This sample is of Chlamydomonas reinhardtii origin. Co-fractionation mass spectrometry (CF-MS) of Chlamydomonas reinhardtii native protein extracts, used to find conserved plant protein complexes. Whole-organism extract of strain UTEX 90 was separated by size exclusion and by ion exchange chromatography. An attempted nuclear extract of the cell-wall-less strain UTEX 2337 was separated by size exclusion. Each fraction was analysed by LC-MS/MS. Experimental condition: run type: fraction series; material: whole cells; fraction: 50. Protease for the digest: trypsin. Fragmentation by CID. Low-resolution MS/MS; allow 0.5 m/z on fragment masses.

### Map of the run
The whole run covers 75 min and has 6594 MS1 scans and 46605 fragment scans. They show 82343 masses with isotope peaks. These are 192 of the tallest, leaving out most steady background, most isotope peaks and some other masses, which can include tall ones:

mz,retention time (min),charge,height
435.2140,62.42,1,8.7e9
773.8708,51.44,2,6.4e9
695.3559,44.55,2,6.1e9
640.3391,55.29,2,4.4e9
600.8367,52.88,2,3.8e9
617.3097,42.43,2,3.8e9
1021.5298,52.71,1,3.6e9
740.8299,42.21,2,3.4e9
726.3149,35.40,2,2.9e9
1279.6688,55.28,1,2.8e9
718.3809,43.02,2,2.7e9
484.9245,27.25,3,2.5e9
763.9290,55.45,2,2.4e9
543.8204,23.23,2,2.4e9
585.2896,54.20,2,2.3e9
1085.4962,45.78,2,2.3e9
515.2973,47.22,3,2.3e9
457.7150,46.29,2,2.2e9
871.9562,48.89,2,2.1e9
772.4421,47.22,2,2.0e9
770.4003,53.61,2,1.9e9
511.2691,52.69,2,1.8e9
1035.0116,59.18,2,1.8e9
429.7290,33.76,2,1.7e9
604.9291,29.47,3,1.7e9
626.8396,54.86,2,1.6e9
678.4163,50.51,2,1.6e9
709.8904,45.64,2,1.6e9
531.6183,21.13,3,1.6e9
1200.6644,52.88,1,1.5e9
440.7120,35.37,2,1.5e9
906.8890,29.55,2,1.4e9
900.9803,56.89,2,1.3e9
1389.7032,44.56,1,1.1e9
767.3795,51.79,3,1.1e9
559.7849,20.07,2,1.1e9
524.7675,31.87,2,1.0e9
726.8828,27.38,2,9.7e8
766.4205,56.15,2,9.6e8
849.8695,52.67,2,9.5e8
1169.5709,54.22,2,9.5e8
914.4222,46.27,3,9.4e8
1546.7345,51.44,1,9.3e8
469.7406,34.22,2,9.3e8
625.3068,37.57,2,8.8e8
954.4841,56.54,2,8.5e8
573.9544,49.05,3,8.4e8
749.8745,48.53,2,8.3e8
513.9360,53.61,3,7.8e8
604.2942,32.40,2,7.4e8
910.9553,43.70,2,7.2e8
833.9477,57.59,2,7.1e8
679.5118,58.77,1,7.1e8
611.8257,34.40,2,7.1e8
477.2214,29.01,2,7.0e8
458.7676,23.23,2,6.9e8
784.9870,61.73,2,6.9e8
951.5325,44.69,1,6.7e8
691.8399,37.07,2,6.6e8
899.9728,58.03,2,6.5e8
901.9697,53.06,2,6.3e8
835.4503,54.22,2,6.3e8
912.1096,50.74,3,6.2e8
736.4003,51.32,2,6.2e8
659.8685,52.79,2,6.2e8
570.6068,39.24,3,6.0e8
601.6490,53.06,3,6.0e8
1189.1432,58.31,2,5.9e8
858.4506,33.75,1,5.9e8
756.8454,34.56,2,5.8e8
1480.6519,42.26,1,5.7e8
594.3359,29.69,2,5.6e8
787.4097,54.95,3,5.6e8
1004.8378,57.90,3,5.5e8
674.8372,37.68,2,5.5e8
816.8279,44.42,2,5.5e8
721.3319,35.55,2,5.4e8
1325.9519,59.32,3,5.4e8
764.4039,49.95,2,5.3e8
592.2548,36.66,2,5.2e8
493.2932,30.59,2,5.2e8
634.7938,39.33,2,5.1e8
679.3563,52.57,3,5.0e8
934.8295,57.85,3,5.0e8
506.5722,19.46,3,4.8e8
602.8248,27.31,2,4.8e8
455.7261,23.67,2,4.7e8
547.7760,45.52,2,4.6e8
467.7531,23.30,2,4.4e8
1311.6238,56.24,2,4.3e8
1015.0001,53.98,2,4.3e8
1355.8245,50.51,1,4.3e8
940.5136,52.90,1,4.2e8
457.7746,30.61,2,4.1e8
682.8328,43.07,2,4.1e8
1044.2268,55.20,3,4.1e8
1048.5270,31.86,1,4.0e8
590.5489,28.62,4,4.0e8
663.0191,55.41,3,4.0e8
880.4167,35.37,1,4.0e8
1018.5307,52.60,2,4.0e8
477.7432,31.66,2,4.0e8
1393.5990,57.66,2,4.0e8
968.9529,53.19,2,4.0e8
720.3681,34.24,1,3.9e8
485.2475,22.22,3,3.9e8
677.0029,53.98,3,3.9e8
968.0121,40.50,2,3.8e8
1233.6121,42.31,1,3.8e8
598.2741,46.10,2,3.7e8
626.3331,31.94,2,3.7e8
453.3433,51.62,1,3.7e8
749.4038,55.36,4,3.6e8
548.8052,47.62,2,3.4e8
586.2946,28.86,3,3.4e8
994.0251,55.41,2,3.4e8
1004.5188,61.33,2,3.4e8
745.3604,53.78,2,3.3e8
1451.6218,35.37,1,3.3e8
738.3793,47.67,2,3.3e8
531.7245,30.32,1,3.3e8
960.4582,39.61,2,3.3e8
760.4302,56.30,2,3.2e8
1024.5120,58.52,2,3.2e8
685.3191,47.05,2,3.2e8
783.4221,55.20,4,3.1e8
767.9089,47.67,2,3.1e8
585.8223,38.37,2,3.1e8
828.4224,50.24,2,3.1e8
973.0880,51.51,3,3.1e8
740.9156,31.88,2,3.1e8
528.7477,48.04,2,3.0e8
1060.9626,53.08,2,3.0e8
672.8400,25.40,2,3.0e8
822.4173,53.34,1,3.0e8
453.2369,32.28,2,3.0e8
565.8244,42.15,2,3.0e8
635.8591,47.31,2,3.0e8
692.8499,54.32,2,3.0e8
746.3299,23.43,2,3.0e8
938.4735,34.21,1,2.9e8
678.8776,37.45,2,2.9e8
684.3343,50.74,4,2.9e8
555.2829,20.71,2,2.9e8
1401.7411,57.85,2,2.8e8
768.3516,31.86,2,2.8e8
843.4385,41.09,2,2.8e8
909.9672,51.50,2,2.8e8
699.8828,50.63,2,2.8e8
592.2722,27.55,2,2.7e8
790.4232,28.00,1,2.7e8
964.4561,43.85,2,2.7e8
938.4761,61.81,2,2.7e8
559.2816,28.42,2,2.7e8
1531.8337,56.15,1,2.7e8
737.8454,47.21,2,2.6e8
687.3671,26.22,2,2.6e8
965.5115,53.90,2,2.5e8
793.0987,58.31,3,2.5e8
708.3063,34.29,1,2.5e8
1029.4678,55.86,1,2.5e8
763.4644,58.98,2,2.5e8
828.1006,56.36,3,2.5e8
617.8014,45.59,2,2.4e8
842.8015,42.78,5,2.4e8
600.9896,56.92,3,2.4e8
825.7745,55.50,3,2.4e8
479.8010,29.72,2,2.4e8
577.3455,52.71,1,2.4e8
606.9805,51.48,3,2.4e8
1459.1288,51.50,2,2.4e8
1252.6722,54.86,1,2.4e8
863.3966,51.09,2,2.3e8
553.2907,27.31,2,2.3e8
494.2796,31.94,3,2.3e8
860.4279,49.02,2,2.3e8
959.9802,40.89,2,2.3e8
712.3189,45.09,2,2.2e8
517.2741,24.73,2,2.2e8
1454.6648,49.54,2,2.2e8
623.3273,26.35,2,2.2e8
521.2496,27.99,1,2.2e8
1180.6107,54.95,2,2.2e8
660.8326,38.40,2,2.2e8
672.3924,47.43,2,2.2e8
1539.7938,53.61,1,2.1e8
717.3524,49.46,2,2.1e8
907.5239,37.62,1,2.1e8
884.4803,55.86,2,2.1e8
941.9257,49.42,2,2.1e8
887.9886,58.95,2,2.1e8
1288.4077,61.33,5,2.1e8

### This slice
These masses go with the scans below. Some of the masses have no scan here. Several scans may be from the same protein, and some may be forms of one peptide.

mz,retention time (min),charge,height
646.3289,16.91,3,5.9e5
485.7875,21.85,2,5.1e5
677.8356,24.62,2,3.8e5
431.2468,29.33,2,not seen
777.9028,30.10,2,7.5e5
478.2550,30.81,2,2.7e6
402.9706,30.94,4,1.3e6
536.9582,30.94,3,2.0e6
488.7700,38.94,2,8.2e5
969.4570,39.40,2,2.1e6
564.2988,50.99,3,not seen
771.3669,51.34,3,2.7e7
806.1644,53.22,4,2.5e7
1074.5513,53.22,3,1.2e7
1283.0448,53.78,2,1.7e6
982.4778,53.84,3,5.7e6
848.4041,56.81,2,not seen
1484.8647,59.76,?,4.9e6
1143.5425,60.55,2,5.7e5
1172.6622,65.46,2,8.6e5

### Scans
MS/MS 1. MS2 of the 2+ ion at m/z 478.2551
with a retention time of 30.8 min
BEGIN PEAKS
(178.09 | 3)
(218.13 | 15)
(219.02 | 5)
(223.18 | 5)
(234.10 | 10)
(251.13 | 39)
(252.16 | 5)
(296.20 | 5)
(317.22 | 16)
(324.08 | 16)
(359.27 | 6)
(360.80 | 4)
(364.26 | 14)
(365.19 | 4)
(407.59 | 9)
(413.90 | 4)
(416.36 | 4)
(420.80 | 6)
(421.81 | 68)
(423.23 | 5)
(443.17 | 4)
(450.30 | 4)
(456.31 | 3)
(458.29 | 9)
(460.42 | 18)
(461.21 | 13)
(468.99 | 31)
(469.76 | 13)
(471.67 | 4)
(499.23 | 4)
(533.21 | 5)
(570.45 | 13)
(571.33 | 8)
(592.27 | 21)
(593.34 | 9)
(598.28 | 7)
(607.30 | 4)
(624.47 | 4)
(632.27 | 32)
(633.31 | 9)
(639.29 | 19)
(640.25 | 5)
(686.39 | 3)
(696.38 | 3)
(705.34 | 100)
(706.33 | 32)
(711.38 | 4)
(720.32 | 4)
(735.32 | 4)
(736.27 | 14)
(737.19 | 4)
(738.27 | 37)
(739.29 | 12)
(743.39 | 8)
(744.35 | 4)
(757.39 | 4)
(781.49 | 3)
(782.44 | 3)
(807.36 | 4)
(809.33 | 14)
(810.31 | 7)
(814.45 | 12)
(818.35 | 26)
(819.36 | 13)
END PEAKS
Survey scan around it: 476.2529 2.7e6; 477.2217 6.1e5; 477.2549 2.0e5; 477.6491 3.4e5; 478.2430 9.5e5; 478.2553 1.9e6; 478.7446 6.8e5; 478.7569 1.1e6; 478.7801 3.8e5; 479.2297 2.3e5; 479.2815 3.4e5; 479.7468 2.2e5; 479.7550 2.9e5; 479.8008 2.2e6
Annotated peaks:
218.13  y2 +AK
592.27  y5 +DQM
705.34  y6 +L
818.35  y7 +I
251.13  b2 +HI
364.26  b3 +L
607.30  b5 +DQ
738.27  b6 +M
809.33  b7 +A
234.10  b2-NH3
720.32  b6-H2O
223.18  a2
468.99  parent-H2O++
365.19  b3 iso1
593.34  y5 iso1
706.33  y6 iso1
739.29  b6 iso1
810.31  b7 iso1
819.36  y7 iso1
Best candidate: HILDQMAK - very high, 99%

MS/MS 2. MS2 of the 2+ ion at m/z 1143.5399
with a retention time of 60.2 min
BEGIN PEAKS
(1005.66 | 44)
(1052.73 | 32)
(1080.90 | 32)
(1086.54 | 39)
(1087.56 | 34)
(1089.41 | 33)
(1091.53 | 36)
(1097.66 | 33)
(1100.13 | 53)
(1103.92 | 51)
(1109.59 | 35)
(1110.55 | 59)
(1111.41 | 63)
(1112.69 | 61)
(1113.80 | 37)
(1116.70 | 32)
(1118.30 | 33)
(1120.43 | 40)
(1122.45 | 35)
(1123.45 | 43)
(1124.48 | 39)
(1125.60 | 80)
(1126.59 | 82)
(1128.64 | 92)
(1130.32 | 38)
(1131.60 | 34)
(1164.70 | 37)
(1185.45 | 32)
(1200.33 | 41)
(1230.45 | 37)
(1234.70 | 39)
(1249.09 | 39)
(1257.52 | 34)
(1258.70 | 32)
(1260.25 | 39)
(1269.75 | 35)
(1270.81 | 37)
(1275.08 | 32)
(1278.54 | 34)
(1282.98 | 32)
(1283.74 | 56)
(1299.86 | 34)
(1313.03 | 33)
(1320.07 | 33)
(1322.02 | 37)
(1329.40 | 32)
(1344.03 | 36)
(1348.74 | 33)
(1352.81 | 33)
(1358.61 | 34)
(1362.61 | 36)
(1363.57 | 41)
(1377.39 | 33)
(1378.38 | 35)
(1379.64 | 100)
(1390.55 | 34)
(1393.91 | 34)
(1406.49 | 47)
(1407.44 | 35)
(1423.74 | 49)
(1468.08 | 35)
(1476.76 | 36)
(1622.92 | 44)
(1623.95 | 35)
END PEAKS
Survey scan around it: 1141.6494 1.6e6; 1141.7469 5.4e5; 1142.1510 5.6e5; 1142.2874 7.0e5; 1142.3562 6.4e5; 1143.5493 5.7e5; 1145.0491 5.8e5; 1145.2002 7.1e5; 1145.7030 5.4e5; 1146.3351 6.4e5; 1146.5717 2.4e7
Annotated peaks: none
Best candidate: no confident match

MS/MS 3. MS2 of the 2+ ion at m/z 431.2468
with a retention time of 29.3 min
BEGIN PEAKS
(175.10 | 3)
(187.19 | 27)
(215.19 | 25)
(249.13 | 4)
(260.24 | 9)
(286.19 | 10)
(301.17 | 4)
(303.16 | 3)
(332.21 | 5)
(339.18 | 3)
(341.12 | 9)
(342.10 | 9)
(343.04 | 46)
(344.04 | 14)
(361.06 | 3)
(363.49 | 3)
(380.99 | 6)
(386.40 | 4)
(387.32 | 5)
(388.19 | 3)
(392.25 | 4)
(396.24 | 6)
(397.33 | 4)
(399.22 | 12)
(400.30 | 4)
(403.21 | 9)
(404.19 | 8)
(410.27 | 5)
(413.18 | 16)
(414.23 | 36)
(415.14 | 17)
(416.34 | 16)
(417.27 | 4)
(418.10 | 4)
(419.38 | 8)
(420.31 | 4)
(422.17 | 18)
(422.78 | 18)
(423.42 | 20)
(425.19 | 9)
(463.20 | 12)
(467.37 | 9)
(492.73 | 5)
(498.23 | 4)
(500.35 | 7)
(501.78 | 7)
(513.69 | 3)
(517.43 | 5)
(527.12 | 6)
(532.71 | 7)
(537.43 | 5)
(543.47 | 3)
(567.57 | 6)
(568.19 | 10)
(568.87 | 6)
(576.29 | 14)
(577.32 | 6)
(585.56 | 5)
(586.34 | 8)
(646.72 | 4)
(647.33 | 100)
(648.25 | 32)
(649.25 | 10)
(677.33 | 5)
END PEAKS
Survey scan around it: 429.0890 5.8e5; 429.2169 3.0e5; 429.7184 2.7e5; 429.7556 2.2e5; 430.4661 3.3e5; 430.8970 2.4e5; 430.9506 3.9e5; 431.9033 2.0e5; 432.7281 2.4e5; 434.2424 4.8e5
Annotated peaks:
392.25  y3 +NMK
463.20  y4 +A
576.29  y5 +L
647.33  y6 +A
215.19  b2 +TL
286.19  b3 +A
399.22  b4 +L
187.19  a2
422.17  parent-H2O++
400.30  b4 iso1
577.32  y5 iso1
648.25  y6 iso1
Best candidate: TLALANMK - very high, 98%

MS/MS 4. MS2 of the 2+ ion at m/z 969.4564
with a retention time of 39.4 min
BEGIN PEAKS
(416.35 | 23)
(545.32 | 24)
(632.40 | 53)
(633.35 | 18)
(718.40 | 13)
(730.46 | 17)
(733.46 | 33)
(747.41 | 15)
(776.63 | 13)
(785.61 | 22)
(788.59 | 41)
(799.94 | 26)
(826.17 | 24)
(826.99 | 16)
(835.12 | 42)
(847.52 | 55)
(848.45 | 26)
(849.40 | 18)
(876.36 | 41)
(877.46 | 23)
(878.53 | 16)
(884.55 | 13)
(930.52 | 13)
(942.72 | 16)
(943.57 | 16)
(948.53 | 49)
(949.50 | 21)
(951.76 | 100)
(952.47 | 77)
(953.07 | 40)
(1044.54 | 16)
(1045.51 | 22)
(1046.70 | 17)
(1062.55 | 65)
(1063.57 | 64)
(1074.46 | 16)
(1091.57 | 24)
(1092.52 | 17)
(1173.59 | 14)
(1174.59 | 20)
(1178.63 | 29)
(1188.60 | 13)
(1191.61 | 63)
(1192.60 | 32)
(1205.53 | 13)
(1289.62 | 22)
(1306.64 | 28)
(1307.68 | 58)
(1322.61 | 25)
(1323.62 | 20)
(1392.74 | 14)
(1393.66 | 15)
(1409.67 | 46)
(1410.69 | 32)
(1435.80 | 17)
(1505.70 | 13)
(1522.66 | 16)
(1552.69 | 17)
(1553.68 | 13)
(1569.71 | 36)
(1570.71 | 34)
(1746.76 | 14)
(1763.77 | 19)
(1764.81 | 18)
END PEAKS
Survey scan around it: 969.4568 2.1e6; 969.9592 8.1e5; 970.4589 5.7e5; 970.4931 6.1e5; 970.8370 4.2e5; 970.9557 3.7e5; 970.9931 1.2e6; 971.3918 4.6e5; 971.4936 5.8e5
Annotated peaks:
416.35  y3 +QIR
545.32  y4 +E
632.40  y5 +S
733.46  y6 +T
847.52  y7 +N
948.53  y8 +T
1062.55  y9 +N
1191.61  y10 +E
1322.61  y11 +M
1409.67  y12 +S
1569.71  y13 +C(+57.02)
785.61  y13++
835.12  y14++ +V
884.55  y15++ +V
747.41  b7
876.36  b8 +E
1091.57  b10 +NT
1205.53  b11 +N
1306.64  b12 +T
1393.66  b13 +S
1522.66  b14 +E
1763.77  b16 +QI
930.52  y8-H2O
1044.54  y9-H2O
1045.51  y9-NH3
1173.59  y10-H2O
1174.59  y10-NH3
1392.74  y12-NH3
1552.69  y13-NH3
1074.46  b10-NH3
1188.60  b11-NH3
1289.62  b12-NH3
1505.70  b14-NH3
1746.76  b16-NH3
633.35  y5 iso1
848.45  y7 iso1
877.46  b8 iso1
949.50  y8 iso1
1046.70  y9-NH3 iso1
1092.52  b10 iso1
1192.60  y10 iso1
1323.62  y11 iso1
1410.69  y12 iso1
1553.68  y13-NH3 iso1
1570.71  y13 iso1
1764.81  b16 iso1
Best candidate: GLVVC(+57.02)SMENTNTSEQIR - very high, 99%

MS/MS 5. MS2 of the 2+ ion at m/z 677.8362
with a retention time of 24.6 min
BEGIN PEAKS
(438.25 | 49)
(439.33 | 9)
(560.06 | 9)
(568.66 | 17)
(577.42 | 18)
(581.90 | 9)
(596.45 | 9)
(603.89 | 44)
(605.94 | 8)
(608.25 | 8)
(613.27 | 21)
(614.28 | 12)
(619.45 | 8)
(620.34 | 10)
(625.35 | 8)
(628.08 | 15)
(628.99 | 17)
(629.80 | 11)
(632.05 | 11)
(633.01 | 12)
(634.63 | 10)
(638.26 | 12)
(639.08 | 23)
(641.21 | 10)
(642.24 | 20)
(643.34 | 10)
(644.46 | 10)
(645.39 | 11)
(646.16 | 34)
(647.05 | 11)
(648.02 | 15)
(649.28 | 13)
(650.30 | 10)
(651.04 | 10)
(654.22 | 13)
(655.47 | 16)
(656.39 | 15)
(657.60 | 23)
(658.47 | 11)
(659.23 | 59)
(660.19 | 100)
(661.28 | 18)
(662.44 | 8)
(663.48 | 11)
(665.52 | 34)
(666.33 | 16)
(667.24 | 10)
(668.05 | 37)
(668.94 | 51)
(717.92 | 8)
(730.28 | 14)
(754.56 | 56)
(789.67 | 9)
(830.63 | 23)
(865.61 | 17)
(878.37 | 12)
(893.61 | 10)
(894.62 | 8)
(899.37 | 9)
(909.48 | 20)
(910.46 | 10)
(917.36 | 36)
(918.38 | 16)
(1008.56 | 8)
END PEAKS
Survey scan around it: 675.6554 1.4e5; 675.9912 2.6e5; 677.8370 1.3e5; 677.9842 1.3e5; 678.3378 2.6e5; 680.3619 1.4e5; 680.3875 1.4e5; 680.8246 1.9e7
Annotated peaks:
438.25  y4
893.61  y9
1008.56  y10 +D
917.36  b9
899.37  b9-H2O
668.94  parent-H2O++
439.33  y4 iso1
918.38  b9 iso1
Best candidate: AFQDDTPAAPPPK - very high, 99%

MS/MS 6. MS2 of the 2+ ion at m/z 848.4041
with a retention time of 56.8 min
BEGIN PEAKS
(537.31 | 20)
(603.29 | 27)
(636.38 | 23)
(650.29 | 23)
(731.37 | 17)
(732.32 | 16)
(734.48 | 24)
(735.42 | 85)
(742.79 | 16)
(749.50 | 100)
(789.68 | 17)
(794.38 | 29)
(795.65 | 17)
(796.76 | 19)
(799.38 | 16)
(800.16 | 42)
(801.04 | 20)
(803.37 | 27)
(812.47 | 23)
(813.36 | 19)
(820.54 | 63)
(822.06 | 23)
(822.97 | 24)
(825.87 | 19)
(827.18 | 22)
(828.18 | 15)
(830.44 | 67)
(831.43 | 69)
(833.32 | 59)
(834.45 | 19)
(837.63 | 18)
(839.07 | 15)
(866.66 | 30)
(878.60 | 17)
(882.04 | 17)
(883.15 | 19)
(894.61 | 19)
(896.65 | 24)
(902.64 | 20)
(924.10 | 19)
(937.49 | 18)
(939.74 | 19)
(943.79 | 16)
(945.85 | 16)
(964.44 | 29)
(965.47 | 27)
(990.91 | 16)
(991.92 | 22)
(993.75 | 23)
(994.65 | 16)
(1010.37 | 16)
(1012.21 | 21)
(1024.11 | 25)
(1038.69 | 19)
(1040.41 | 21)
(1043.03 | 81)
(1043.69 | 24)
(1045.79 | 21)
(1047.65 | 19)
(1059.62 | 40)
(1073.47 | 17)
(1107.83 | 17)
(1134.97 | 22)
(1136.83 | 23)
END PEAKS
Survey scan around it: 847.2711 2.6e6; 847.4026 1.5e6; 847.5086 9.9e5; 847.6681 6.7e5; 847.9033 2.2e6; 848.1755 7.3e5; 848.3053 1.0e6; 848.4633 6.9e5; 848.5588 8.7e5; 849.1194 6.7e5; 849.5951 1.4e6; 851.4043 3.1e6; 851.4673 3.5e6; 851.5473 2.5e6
Annotated peaks:
734.48  y8
833.32  y9 +V
964.44  y10 +M
1073.47  b10-H2O
603.29  y7 or a6
834.45  y9 iso1
Best candidate: VGDLMDVMVMGVADGGK via the M+2 peak - low, 55%

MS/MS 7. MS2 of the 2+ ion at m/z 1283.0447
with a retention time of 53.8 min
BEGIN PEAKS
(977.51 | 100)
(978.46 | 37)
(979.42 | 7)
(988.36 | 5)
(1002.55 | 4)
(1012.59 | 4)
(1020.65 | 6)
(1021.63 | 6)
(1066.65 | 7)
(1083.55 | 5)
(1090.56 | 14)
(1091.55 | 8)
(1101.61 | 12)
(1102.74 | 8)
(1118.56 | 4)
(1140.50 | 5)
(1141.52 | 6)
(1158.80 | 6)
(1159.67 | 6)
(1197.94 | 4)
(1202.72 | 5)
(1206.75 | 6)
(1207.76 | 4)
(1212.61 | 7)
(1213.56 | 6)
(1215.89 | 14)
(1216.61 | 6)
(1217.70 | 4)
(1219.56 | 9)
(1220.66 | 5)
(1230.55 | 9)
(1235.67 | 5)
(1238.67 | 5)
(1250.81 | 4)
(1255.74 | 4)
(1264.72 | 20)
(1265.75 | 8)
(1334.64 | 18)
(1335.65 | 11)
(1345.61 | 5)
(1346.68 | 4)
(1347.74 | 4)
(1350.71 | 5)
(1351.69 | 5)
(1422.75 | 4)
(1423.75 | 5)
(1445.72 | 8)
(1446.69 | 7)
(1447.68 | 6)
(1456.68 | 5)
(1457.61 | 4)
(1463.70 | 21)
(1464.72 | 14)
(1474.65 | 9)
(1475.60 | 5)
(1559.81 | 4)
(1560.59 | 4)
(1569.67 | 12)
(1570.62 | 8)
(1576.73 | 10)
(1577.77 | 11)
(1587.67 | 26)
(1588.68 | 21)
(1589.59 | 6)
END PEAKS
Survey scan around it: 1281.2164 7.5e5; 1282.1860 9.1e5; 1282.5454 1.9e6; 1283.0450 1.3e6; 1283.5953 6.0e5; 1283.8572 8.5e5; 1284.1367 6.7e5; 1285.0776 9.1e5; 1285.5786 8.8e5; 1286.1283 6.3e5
Annotated peaks:
977.51  y8
1090.56  y9 +L
1219.56  y10 +E
1334.64  y11 +D
1463.70  y12 +E
1576.73  y13 +L
988.36  b9
1101.61  b10 +L
1230.55  b11 +E
1345.61  b12 +D
1474.65  b13 +E
1587.67  b14 +L
1445.72  y12-H2O
1083.55  b10-H2O
1212.61  b11-H2O
1456.68  b13-H2O
1569.67  b14-H2O
978.46  y8 iso1
1091.55  y9 iso1
1102.74  b10 iso1
1213.56  b11-H2O iso1
1220.66  y10 iso1
1335.65  y11 iso1
1346.68  b12 iso1
1457.61  b13-H2O iso1
1464.72  y12 iso1
1475.60  b13 iso1
1570.62  b14-H2O iso1
1577.77  y13 iso1
1588.68  b14 iso1
Best candidate: VADDEDDDLLEDELPEEDQFGR via the M+1 peak - high, 90%

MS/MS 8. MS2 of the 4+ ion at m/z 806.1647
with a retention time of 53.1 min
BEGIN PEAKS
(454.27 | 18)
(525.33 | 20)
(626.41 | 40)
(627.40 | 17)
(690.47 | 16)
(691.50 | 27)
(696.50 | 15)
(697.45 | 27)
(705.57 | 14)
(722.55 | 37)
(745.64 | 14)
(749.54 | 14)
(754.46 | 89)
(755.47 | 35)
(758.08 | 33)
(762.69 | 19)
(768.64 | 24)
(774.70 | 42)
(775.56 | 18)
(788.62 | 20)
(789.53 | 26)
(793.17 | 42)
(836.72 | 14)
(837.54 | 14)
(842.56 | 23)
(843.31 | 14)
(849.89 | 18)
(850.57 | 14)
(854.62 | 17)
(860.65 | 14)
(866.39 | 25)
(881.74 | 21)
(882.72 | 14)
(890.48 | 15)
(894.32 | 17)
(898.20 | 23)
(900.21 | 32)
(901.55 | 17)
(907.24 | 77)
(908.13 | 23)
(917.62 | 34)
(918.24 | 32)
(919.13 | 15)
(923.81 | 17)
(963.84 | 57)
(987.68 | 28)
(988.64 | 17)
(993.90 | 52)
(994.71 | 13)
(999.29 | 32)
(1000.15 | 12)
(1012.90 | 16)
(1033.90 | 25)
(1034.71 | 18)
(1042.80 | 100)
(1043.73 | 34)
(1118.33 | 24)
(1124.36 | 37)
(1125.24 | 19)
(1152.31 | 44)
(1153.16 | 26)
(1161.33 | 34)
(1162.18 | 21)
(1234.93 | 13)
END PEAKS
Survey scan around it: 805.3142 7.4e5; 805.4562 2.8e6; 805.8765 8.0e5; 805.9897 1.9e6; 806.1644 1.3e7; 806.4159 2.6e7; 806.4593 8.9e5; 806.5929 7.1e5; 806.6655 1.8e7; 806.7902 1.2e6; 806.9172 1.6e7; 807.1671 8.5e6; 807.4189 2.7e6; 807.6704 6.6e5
Annotated peaks:
454.27  y4
525.33  y5 +A
626.41  y6 +T
697.45  y7 +A
754.46  y8 +G
901.55  y9 +F
722.55  y14++
758.08  y15++ +A
849.89  y17++ +AL
907.24  y18++ +N
963.84  y19++ +L
999.29  y20++ +A
1042.80  y21++ +S
1124.36  y22++ +Y
705.57  b14++
762.69  b15++ +N
854.62  b17++ +AL
1161.33  b23++
774.70  b23+++
1234.93  b24++ +F
1152.31  b23-H2O++
993.90  y29+++ or b30+++
627.40  y6 iso1
755.47  y8 iso1
Best candidate: VSGKPSFGNTYSALNALAGHFNSFGATAPIPK - very high, 99%

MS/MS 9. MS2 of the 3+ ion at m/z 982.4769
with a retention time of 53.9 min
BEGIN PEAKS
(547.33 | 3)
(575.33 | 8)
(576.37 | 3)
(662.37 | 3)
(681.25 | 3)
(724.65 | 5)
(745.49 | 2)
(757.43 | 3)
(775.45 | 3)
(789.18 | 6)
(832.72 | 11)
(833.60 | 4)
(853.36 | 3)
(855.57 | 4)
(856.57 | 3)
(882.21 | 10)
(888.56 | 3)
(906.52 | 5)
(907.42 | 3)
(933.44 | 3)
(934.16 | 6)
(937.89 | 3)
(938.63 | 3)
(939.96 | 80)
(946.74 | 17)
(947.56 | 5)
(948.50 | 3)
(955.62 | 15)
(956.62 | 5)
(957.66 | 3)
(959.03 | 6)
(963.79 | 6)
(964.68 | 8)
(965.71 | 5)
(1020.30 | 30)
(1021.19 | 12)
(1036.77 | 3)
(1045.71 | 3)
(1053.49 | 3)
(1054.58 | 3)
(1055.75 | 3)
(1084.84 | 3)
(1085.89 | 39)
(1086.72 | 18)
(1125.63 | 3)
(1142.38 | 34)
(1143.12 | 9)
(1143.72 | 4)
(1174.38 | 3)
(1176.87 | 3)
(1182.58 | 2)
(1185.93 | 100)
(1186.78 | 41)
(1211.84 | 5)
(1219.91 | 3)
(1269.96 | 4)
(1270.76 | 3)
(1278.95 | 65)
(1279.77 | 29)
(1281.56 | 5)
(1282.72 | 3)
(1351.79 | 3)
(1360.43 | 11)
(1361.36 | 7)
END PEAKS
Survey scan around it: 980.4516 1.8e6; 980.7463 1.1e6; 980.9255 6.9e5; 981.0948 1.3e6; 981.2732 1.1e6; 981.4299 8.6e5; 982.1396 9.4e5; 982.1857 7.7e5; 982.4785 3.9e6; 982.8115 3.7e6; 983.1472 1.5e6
Annotated peaks:
745.49  y6
955.62  y8 +PI
832.72  y14++
946.74  y16++ +EV
1020.30  y17++ +F
1085.89  y18++ +M
1142.38  y19++ +L
1185.93  y20++ +S
1278.95  y21++ +W
1360.43  y22++ +Y
939.96  y23+++ +P
575.33  b5
662.37  b6 +S
775.45  b7 +L
906.52  b8 +M
1053.49  b9 +F
1182.58  b10 +E
1281.56  b11 +V
757.43  b7-H2O
888.56  b8-H2O
576.37  b5 iso1
907.42  b8 iso1
956.62  y8 iso1
1054.58  b9 iso1
1282.72  b11 iso1
Best candidate: AGPYWSLMFEVSESN(+0.98)YKPINQEQVK - low, 50%; AGPYWSLMFEVSESNYKPIN(+0.98)QEQVK - very low, 20%; AGPYWSLMFEVSESNYKPINQEQVK via the M+1 peak - very low, 10%
Deamidation and a 13C precursor both add about 1 Da.

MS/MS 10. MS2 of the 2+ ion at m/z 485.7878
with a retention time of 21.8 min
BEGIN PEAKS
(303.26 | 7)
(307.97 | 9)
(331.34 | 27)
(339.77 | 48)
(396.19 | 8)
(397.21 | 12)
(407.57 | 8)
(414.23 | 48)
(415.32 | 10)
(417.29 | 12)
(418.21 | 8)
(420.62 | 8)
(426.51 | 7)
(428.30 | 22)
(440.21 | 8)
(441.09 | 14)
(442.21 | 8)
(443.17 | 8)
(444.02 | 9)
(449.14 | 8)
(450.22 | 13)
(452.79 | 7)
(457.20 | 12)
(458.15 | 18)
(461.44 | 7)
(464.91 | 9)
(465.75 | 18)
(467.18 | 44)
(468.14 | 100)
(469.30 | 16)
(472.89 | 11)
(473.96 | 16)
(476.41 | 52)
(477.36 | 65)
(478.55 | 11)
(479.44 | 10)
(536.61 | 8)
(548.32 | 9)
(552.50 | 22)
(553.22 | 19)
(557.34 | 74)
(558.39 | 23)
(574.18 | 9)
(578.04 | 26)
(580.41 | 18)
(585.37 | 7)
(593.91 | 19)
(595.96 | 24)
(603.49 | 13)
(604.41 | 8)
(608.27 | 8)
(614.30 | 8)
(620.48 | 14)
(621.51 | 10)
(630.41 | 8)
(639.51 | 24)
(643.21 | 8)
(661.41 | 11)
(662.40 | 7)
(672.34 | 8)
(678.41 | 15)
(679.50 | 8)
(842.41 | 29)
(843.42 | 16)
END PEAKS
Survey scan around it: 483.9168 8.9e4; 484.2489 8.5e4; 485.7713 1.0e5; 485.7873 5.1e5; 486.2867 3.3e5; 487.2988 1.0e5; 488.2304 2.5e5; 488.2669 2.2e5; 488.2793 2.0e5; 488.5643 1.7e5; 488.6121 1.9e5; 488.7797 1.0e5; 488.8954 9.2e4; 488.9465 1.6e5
Annotated peaks:
557.34  y5
672.34  y6 +D
842.41  y8 +GL
414.23  b4
396.19  b4-H2O
397.21  b4-NH3
476.41  parent-H2O++
415.32  b4 iso1
558.39  y5 iso1
843.42  y8 iso1
Best candidate: KGLDPTALR - low, 50%

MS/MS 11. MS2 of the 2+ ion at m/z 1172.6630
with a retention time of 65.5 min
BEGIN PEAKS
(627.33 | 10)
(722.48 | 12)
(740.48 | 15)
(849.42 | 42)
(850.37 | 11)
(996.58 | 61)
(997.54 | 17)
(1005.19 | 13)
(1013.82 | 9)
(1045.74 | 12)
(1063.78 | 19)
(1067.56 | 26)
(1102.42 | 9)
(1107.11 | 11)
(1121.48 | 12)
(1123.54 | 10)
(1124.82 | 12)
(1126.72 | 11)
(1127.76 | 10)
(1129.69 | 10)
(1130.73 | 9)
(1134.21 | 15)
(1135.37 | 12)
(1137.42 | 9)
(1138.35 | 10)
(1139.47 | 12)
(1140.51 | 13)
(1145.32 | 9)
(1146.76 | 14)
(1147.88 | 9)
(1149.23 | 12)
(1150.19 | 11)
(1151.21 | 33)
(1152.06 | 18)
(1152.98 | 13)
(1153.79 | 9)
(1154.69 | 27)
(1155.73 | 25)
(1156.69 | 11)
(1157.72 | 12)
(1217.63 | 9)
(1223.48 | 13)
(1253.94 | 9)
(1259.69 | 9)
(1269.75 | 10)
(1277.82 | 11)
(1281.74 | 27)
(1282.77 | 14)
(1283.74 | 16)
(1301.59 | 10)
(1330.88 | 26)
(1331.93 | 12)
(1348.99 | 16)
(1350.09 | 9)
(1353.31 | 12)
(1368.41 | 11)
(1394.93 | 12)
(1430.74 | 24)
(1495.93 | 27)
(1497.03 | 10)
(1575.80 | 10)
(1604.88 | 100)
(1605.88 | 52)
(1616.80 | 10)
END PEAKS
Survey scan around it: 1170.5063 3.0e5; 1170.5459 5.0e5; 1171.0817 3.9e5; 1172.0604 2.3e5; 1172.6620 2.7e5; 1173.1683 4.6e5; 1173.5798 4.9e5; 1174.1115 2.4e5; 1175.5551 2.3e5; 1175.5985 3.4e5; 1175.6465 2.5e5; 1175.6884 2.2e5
Annotated peaks:
849.42  y7
996.58  y8 +F
1067.56  y9 +A
1281.74  y11 +IT
1604.88  y14 +PLL
627.33  b6
740.48  b7 +I
1063.78  b10 +PLL
1277.82  b12 +IT
1348.99  b13 +A
1495.93  b14 +F
722.48  b7-H2O
1045.74  b10-H2O
1330.88  b13-H2O
850.37  y7 iso1
997.54  y8 iso1
1282.77  y11 iso1
1331.93  b13-H2O iso1
1350.09  b13 iso1
1497.03  b14 iso1
1605.88  y14 iso1
Best candidate: TLVAELIPLLITAFPDLDAYR - high, 90%

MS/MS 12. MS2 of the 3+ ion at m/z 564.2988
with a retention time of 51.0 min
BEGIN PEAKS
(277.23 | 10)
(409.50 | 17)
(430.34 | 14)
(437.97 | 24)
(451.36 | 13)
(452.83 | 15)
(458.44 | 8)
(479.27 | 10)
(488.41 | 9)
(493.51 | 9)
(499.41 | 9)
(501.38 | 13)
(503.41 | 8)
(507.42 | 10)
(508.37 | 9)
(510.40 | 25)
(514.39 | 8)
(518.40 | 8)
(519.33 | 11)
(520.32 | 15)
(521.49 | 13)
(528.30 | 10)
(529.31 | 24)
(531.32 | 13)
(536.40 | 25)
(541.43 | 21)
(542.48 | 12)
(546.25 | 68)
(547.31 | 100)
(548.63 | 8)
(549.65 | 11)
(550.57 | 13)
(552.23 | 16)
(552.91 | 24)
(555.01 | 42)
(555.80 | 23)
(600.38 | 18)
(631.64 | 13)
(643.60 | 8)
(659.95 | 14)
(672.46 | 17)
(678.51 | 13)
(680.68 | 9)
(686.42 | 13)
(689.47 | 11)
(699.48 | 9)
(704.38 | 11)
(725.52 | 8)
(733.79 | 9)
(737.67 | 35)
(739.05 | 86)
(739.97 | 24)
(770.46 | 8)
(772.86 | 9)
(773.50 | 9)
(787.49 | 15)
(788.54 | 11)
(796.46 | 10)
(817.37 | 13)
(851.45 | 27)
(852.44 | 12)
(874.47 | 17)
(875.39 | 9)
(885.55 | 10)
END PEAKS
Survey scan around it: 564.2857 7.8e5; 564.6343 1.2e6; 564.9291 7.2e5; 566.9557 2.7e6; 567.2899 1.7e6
Annotated peaks:
430.34  y4
672.46  y6 +IE
787.49  y7 +D
874.47  y8 +S
437.97  y8++
503.41  y9++ +M
514.39  b4
686.42  b6 +DG
817.37  b7 +M
409.50  b7++
452.83  b8++ +S
510.40  b9++ +D
631.64  b11++ +IE
737.67  b13++ +VL
772.86  b14++ +A
875.39  y8 iso1
Best candidate: RPLFDGMSDIEVLAK - very high, 99%

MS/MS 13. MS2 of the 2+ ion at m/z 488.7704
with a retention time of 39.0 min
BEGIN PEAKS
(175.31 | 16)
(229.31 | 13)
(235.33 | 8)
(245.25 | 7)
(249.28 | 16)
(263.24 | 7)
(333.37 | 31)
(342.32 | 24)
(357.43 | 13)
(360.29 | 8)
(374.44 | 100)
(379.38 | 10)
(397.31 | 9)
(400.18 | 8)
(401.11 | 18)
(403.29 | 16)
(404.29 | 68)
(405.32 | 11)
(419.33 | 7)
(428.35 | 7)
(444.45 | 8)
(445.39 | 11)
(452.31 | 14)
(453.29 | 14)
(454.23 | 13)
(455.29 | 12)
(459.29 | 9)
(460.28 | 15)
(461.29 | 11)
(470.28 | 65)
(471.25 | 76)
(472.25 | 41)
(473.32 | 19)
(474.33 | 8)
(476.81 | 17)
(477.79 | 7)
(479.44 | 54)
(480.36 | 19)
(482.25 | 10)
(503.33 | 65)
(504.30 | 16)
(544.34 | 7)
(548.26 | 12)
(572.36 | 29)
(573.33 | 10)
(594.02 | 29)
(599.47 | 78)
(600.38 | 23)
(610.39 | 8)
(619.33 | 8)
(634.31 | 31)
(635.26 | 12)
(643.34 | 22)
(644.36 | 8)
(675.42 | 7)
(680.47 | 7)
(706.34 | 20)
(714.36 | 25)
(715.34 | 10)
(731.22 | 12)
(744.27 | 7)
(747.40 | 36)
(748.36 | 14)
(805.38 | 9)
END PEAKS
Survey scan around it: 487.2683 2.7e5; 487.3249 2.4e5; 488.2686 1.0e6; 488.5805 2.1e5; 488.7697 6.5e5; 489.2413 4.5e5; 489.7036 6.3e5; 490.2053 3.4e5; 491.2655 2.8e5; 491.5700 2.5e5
Annotated peaks:
175.31  y1 +R
333.37  y3 +GT
404.29  y4 +A
503.33  y5 +V
634.31  y6 +M
747.40  y7 +L
374.44  y7++
229.31  b2 +LD
342.32  b3 +L
572.36  b5 +MV
643.34  b6 +A
544.34  a5
479.44  parent-H2O++
405.32  y4 iso1
504.30  y5 iso1
573.33  b5 iso1
635.26  y6 iso1
644.36  b6 iso1
748.36  y7 iso1
Best candidate: LDLMVAGTR via the M+1 peak - very high, 99%

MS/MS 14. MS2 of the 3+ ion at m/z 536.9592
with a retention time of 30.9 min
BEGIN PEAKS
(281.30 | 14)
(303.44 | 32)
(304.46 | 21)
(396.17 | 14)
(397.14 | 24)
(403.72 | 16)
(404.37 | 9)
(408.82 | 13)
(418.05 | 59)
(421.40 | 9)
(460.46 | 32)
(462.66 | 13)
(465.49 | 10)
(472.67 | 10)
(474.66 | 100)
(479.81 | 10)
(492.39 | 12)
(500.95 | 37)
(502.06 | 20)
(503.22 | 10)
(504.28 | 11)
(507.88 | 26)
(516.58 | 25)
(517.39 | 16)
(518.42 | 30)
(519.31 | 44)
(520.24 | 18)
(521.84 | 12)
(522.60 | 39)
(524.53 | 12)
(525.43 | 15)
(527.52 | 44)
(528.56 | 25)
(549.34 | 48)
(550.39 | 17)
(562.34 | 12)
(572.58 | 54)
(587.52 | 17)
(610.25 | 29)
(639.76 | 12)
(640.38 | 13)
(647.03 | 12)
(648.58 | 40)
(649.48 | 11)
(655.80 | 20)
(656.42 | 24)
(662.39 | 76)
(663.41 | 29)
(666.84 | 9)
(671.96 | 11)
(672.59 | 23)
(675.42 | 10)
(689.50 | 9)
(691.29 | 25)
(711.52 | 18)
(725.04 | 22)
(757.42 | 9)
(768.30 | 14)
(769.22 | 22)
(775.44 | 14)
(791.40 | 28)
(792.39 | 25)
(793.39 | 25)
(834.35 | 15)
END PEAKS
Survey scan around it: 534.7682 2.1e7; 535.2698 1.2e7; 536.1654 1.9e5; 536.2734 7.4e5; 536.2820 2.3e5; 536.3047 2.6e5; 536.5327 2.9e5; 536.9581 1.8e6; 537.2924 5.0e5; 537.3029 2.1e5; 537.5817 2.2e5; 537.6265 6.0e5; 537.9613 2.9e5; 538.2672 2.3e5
Annotated peaks:
492.39  y4
549.34  y5 +G
662.39  y6 +I
775.44  y7 +I
587.52  y11++
655.80  y12++ +H
610.25  b6
834.35  b8 +SH
418.05  b8++
474.66  b9++ +I
550.39  y5 iso1
663.41  y6 iso1
Best candidate: GLQHSSSHIIGFGIR - very high, 98%

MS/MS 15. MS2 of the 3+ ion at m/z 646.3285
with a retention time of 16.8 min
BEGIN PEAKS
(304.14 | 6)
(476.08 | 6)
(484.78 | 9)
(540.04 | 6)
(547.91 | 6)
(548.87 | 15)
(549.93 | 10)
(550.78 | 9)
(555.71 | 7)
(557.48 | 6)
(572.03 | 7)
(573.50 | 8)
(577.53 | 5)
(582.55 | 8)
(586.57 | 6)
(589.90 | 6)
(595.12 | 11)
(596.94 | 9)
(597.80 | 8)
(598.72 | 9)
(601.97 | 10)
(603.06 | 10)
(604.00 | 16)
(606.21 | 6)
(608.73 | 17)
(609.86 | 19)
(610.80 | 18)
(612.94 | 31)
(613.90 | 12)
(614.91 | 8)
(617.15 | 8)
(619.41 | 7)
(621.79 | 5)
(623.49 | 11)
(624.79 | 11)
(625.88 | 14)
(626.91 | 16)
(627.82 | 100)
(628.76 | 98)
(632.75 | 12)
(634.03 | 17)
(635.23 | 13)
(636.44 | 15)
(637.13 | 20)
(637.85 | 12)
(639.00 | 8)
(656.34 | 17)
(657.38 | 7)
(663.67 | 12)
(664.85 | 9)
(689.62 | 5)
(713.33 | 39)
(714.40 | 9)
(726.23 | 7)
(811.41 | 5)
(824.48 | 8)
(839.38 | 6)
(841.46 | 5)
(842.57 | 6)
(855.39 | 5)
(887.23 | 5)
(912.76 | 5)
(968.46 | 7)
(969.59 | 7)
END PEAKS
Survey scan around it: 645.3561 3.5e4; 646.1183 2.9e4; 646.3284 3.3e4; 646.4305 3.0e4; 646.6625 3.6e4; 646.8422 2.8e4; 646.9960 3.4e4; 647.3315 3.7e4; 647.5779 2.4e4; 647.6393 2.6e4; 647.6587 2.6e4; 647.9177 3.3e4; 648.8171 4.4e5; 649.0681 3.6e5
Annotated peaks:
656.34  y8
713.33  y9 +G
841.46  y10 +Q
969.59  y11 +Q
839.38  b8
968.46  b9 +E
484.78  b9++
548.87  b10++ +Q
612.94  b11++ +Q
604.00  b11-H2O++
657.38  y8 iso1
714.40  y9 iso1
Best candidate: LPNKEEGAEQQGPGAAAAAK - very high, 99%

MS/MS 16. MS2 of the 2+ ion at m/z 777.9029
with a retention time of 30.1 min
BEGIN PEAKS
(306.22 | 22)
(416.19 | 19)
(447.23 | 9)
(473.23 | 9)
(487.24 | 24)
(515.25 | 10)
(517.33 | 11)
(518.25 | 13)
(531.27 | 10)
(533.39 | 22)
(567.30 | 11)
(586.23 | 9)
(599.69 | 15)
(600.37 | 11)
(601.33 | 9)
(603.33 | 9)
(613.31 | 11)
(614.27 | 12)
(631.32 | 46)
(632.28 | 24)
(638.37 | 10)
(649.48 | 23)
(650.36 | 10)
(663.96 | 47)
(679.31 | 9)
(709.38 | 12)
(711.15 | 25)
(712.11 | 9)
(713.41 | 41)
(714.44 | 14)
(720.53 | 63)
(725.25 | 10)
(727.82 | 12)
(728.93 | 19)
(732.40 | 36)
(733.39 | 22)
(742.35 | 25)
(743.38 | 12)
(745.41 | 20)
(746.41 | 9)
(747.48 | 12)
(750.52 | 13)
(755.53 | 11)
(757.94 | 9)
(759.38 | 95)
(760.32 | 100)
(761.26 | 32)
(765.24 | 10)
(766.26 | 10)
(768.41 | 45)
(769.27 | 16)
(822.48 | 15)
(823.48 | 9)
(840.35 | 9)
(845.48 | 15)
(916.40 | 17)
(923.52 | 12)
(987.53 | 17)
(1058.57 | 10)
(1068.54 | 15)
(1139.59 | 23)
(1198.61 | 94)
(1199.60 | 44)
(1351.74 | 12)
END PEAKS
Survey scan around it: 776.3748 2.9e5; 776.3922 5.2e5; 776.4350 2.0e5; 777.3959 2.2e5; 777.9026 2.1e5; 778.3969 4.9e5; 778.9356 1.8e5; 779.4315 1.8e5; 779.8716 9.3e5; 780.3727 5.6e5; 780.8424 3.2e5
Annotated peaks:
416.19  y4
487.24  y5 +A
600.37  y6 +I
713.41  y7 +L
987.53  y9 +NC(+57.02)
1198.61  y11 +PN
663.96  y12++ +K
720.53  y13++ +I
1068.54  b9
1139.59  b10 +A
1351.74  b12 +PD
768.41  parent-H2O++
714.44  y7 iso1
1199.60  y11 iso1
Best candidate: DIKPNNC(+57.02)LIAPDGK - very high, 99%

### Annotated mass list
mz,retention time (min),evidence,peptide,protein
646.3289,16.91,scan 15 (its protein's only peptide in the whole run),LPNKEEGAEQQGPGAAAAAK,Uncharacterized protein (A0A2K3D9X6) (rests on one peptide)
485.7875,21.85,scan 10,KGLDPTALR (uncertain),"[RNA-polymerase]-subunit kinase (A8IZJ9), if the peptide is right"
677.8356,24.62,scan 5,AFQDDTPAAPPPK,PETO
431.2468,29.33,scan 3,TLALANMK,Uncharacterized protein (A8IIT0)
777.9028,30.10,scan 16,DIKPNNC(+57.02)LIAPDGK,[RNA-polymerase]-subunit kinase (A8IZJ9)
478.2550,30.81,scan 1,HILDQMAK,PNP
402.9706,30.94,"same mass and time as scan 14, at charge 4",GLQHSSSHIIGFGIR,EZY10
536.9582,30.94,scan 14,GLQHSSSHIIGFGIR,EZY10
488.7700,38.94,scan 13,LDLMVAGTR via the M+1 peak,PNP
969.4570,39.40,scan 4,GLVVC(+57.02)SMENTNTSEQIR,Uncharacterized protein (A8IIT0)
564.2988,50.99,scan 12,RPLFDGMSDIEVLAK,[RNA-polymerase]-subunit kinase (A8IZJ9)
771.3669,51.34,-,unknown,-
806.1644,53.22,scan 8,VSGKPSFGNTYSALNALAGHFNSFGATAPIPK,Uncharacterized protein (A8I5A0)
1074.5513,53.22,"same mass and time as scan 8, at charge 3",VSGKPSFGNTYSALNALAGHFNSFGATAPIPK,Uncharacterized protein (A8I5A0)
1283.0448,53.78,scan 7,VADDEDDDLLEDELPEEDQFGR via the M+1 peak,Uncharacterized protein (A8IIT0)
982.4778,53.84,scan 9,AGPYWSLMFEVSESN(+0.98)YKPINQEQVK (only a guess),"EZY10, if the peptide is right"
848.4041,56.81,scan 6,VGDLMDVMVMGVADGGK via the M+2 peak (uncertain),"PNP, if the peptide is right"
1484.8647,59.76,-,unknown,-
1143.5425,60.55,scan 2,unknown,-
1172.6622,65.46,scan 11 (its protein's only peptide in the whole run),TLVAELIPLLITAFPDLDAYR,Uncharacterized protein (A8ISV8) (rests on one peptide)

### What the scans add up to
- Scans 1 and 13: 2 peptides of polyribonucleotide nucleotidyltransferase (PNP, Q1G2Y1). These scans cover residues 257-265 and 639-646 of its 854 residues. Scan 6 may belong here too.
- Scans 3, 4 and 7: 3 peptides of Uncharacterized protein (CHLRE_10g438500v5, A8IIT0). These scans cover residues 5-26, 137-144 and 302-318 of its 344 residues.
- Scans 12 and 16: 2 peptides of [RNA-polymerase]-subunit kinase (CHLRE_09g388000v5, A8IZJ9). These scans cover residues 132-145 and 205-219 of its 353 residues. Scan 10 may belong here too.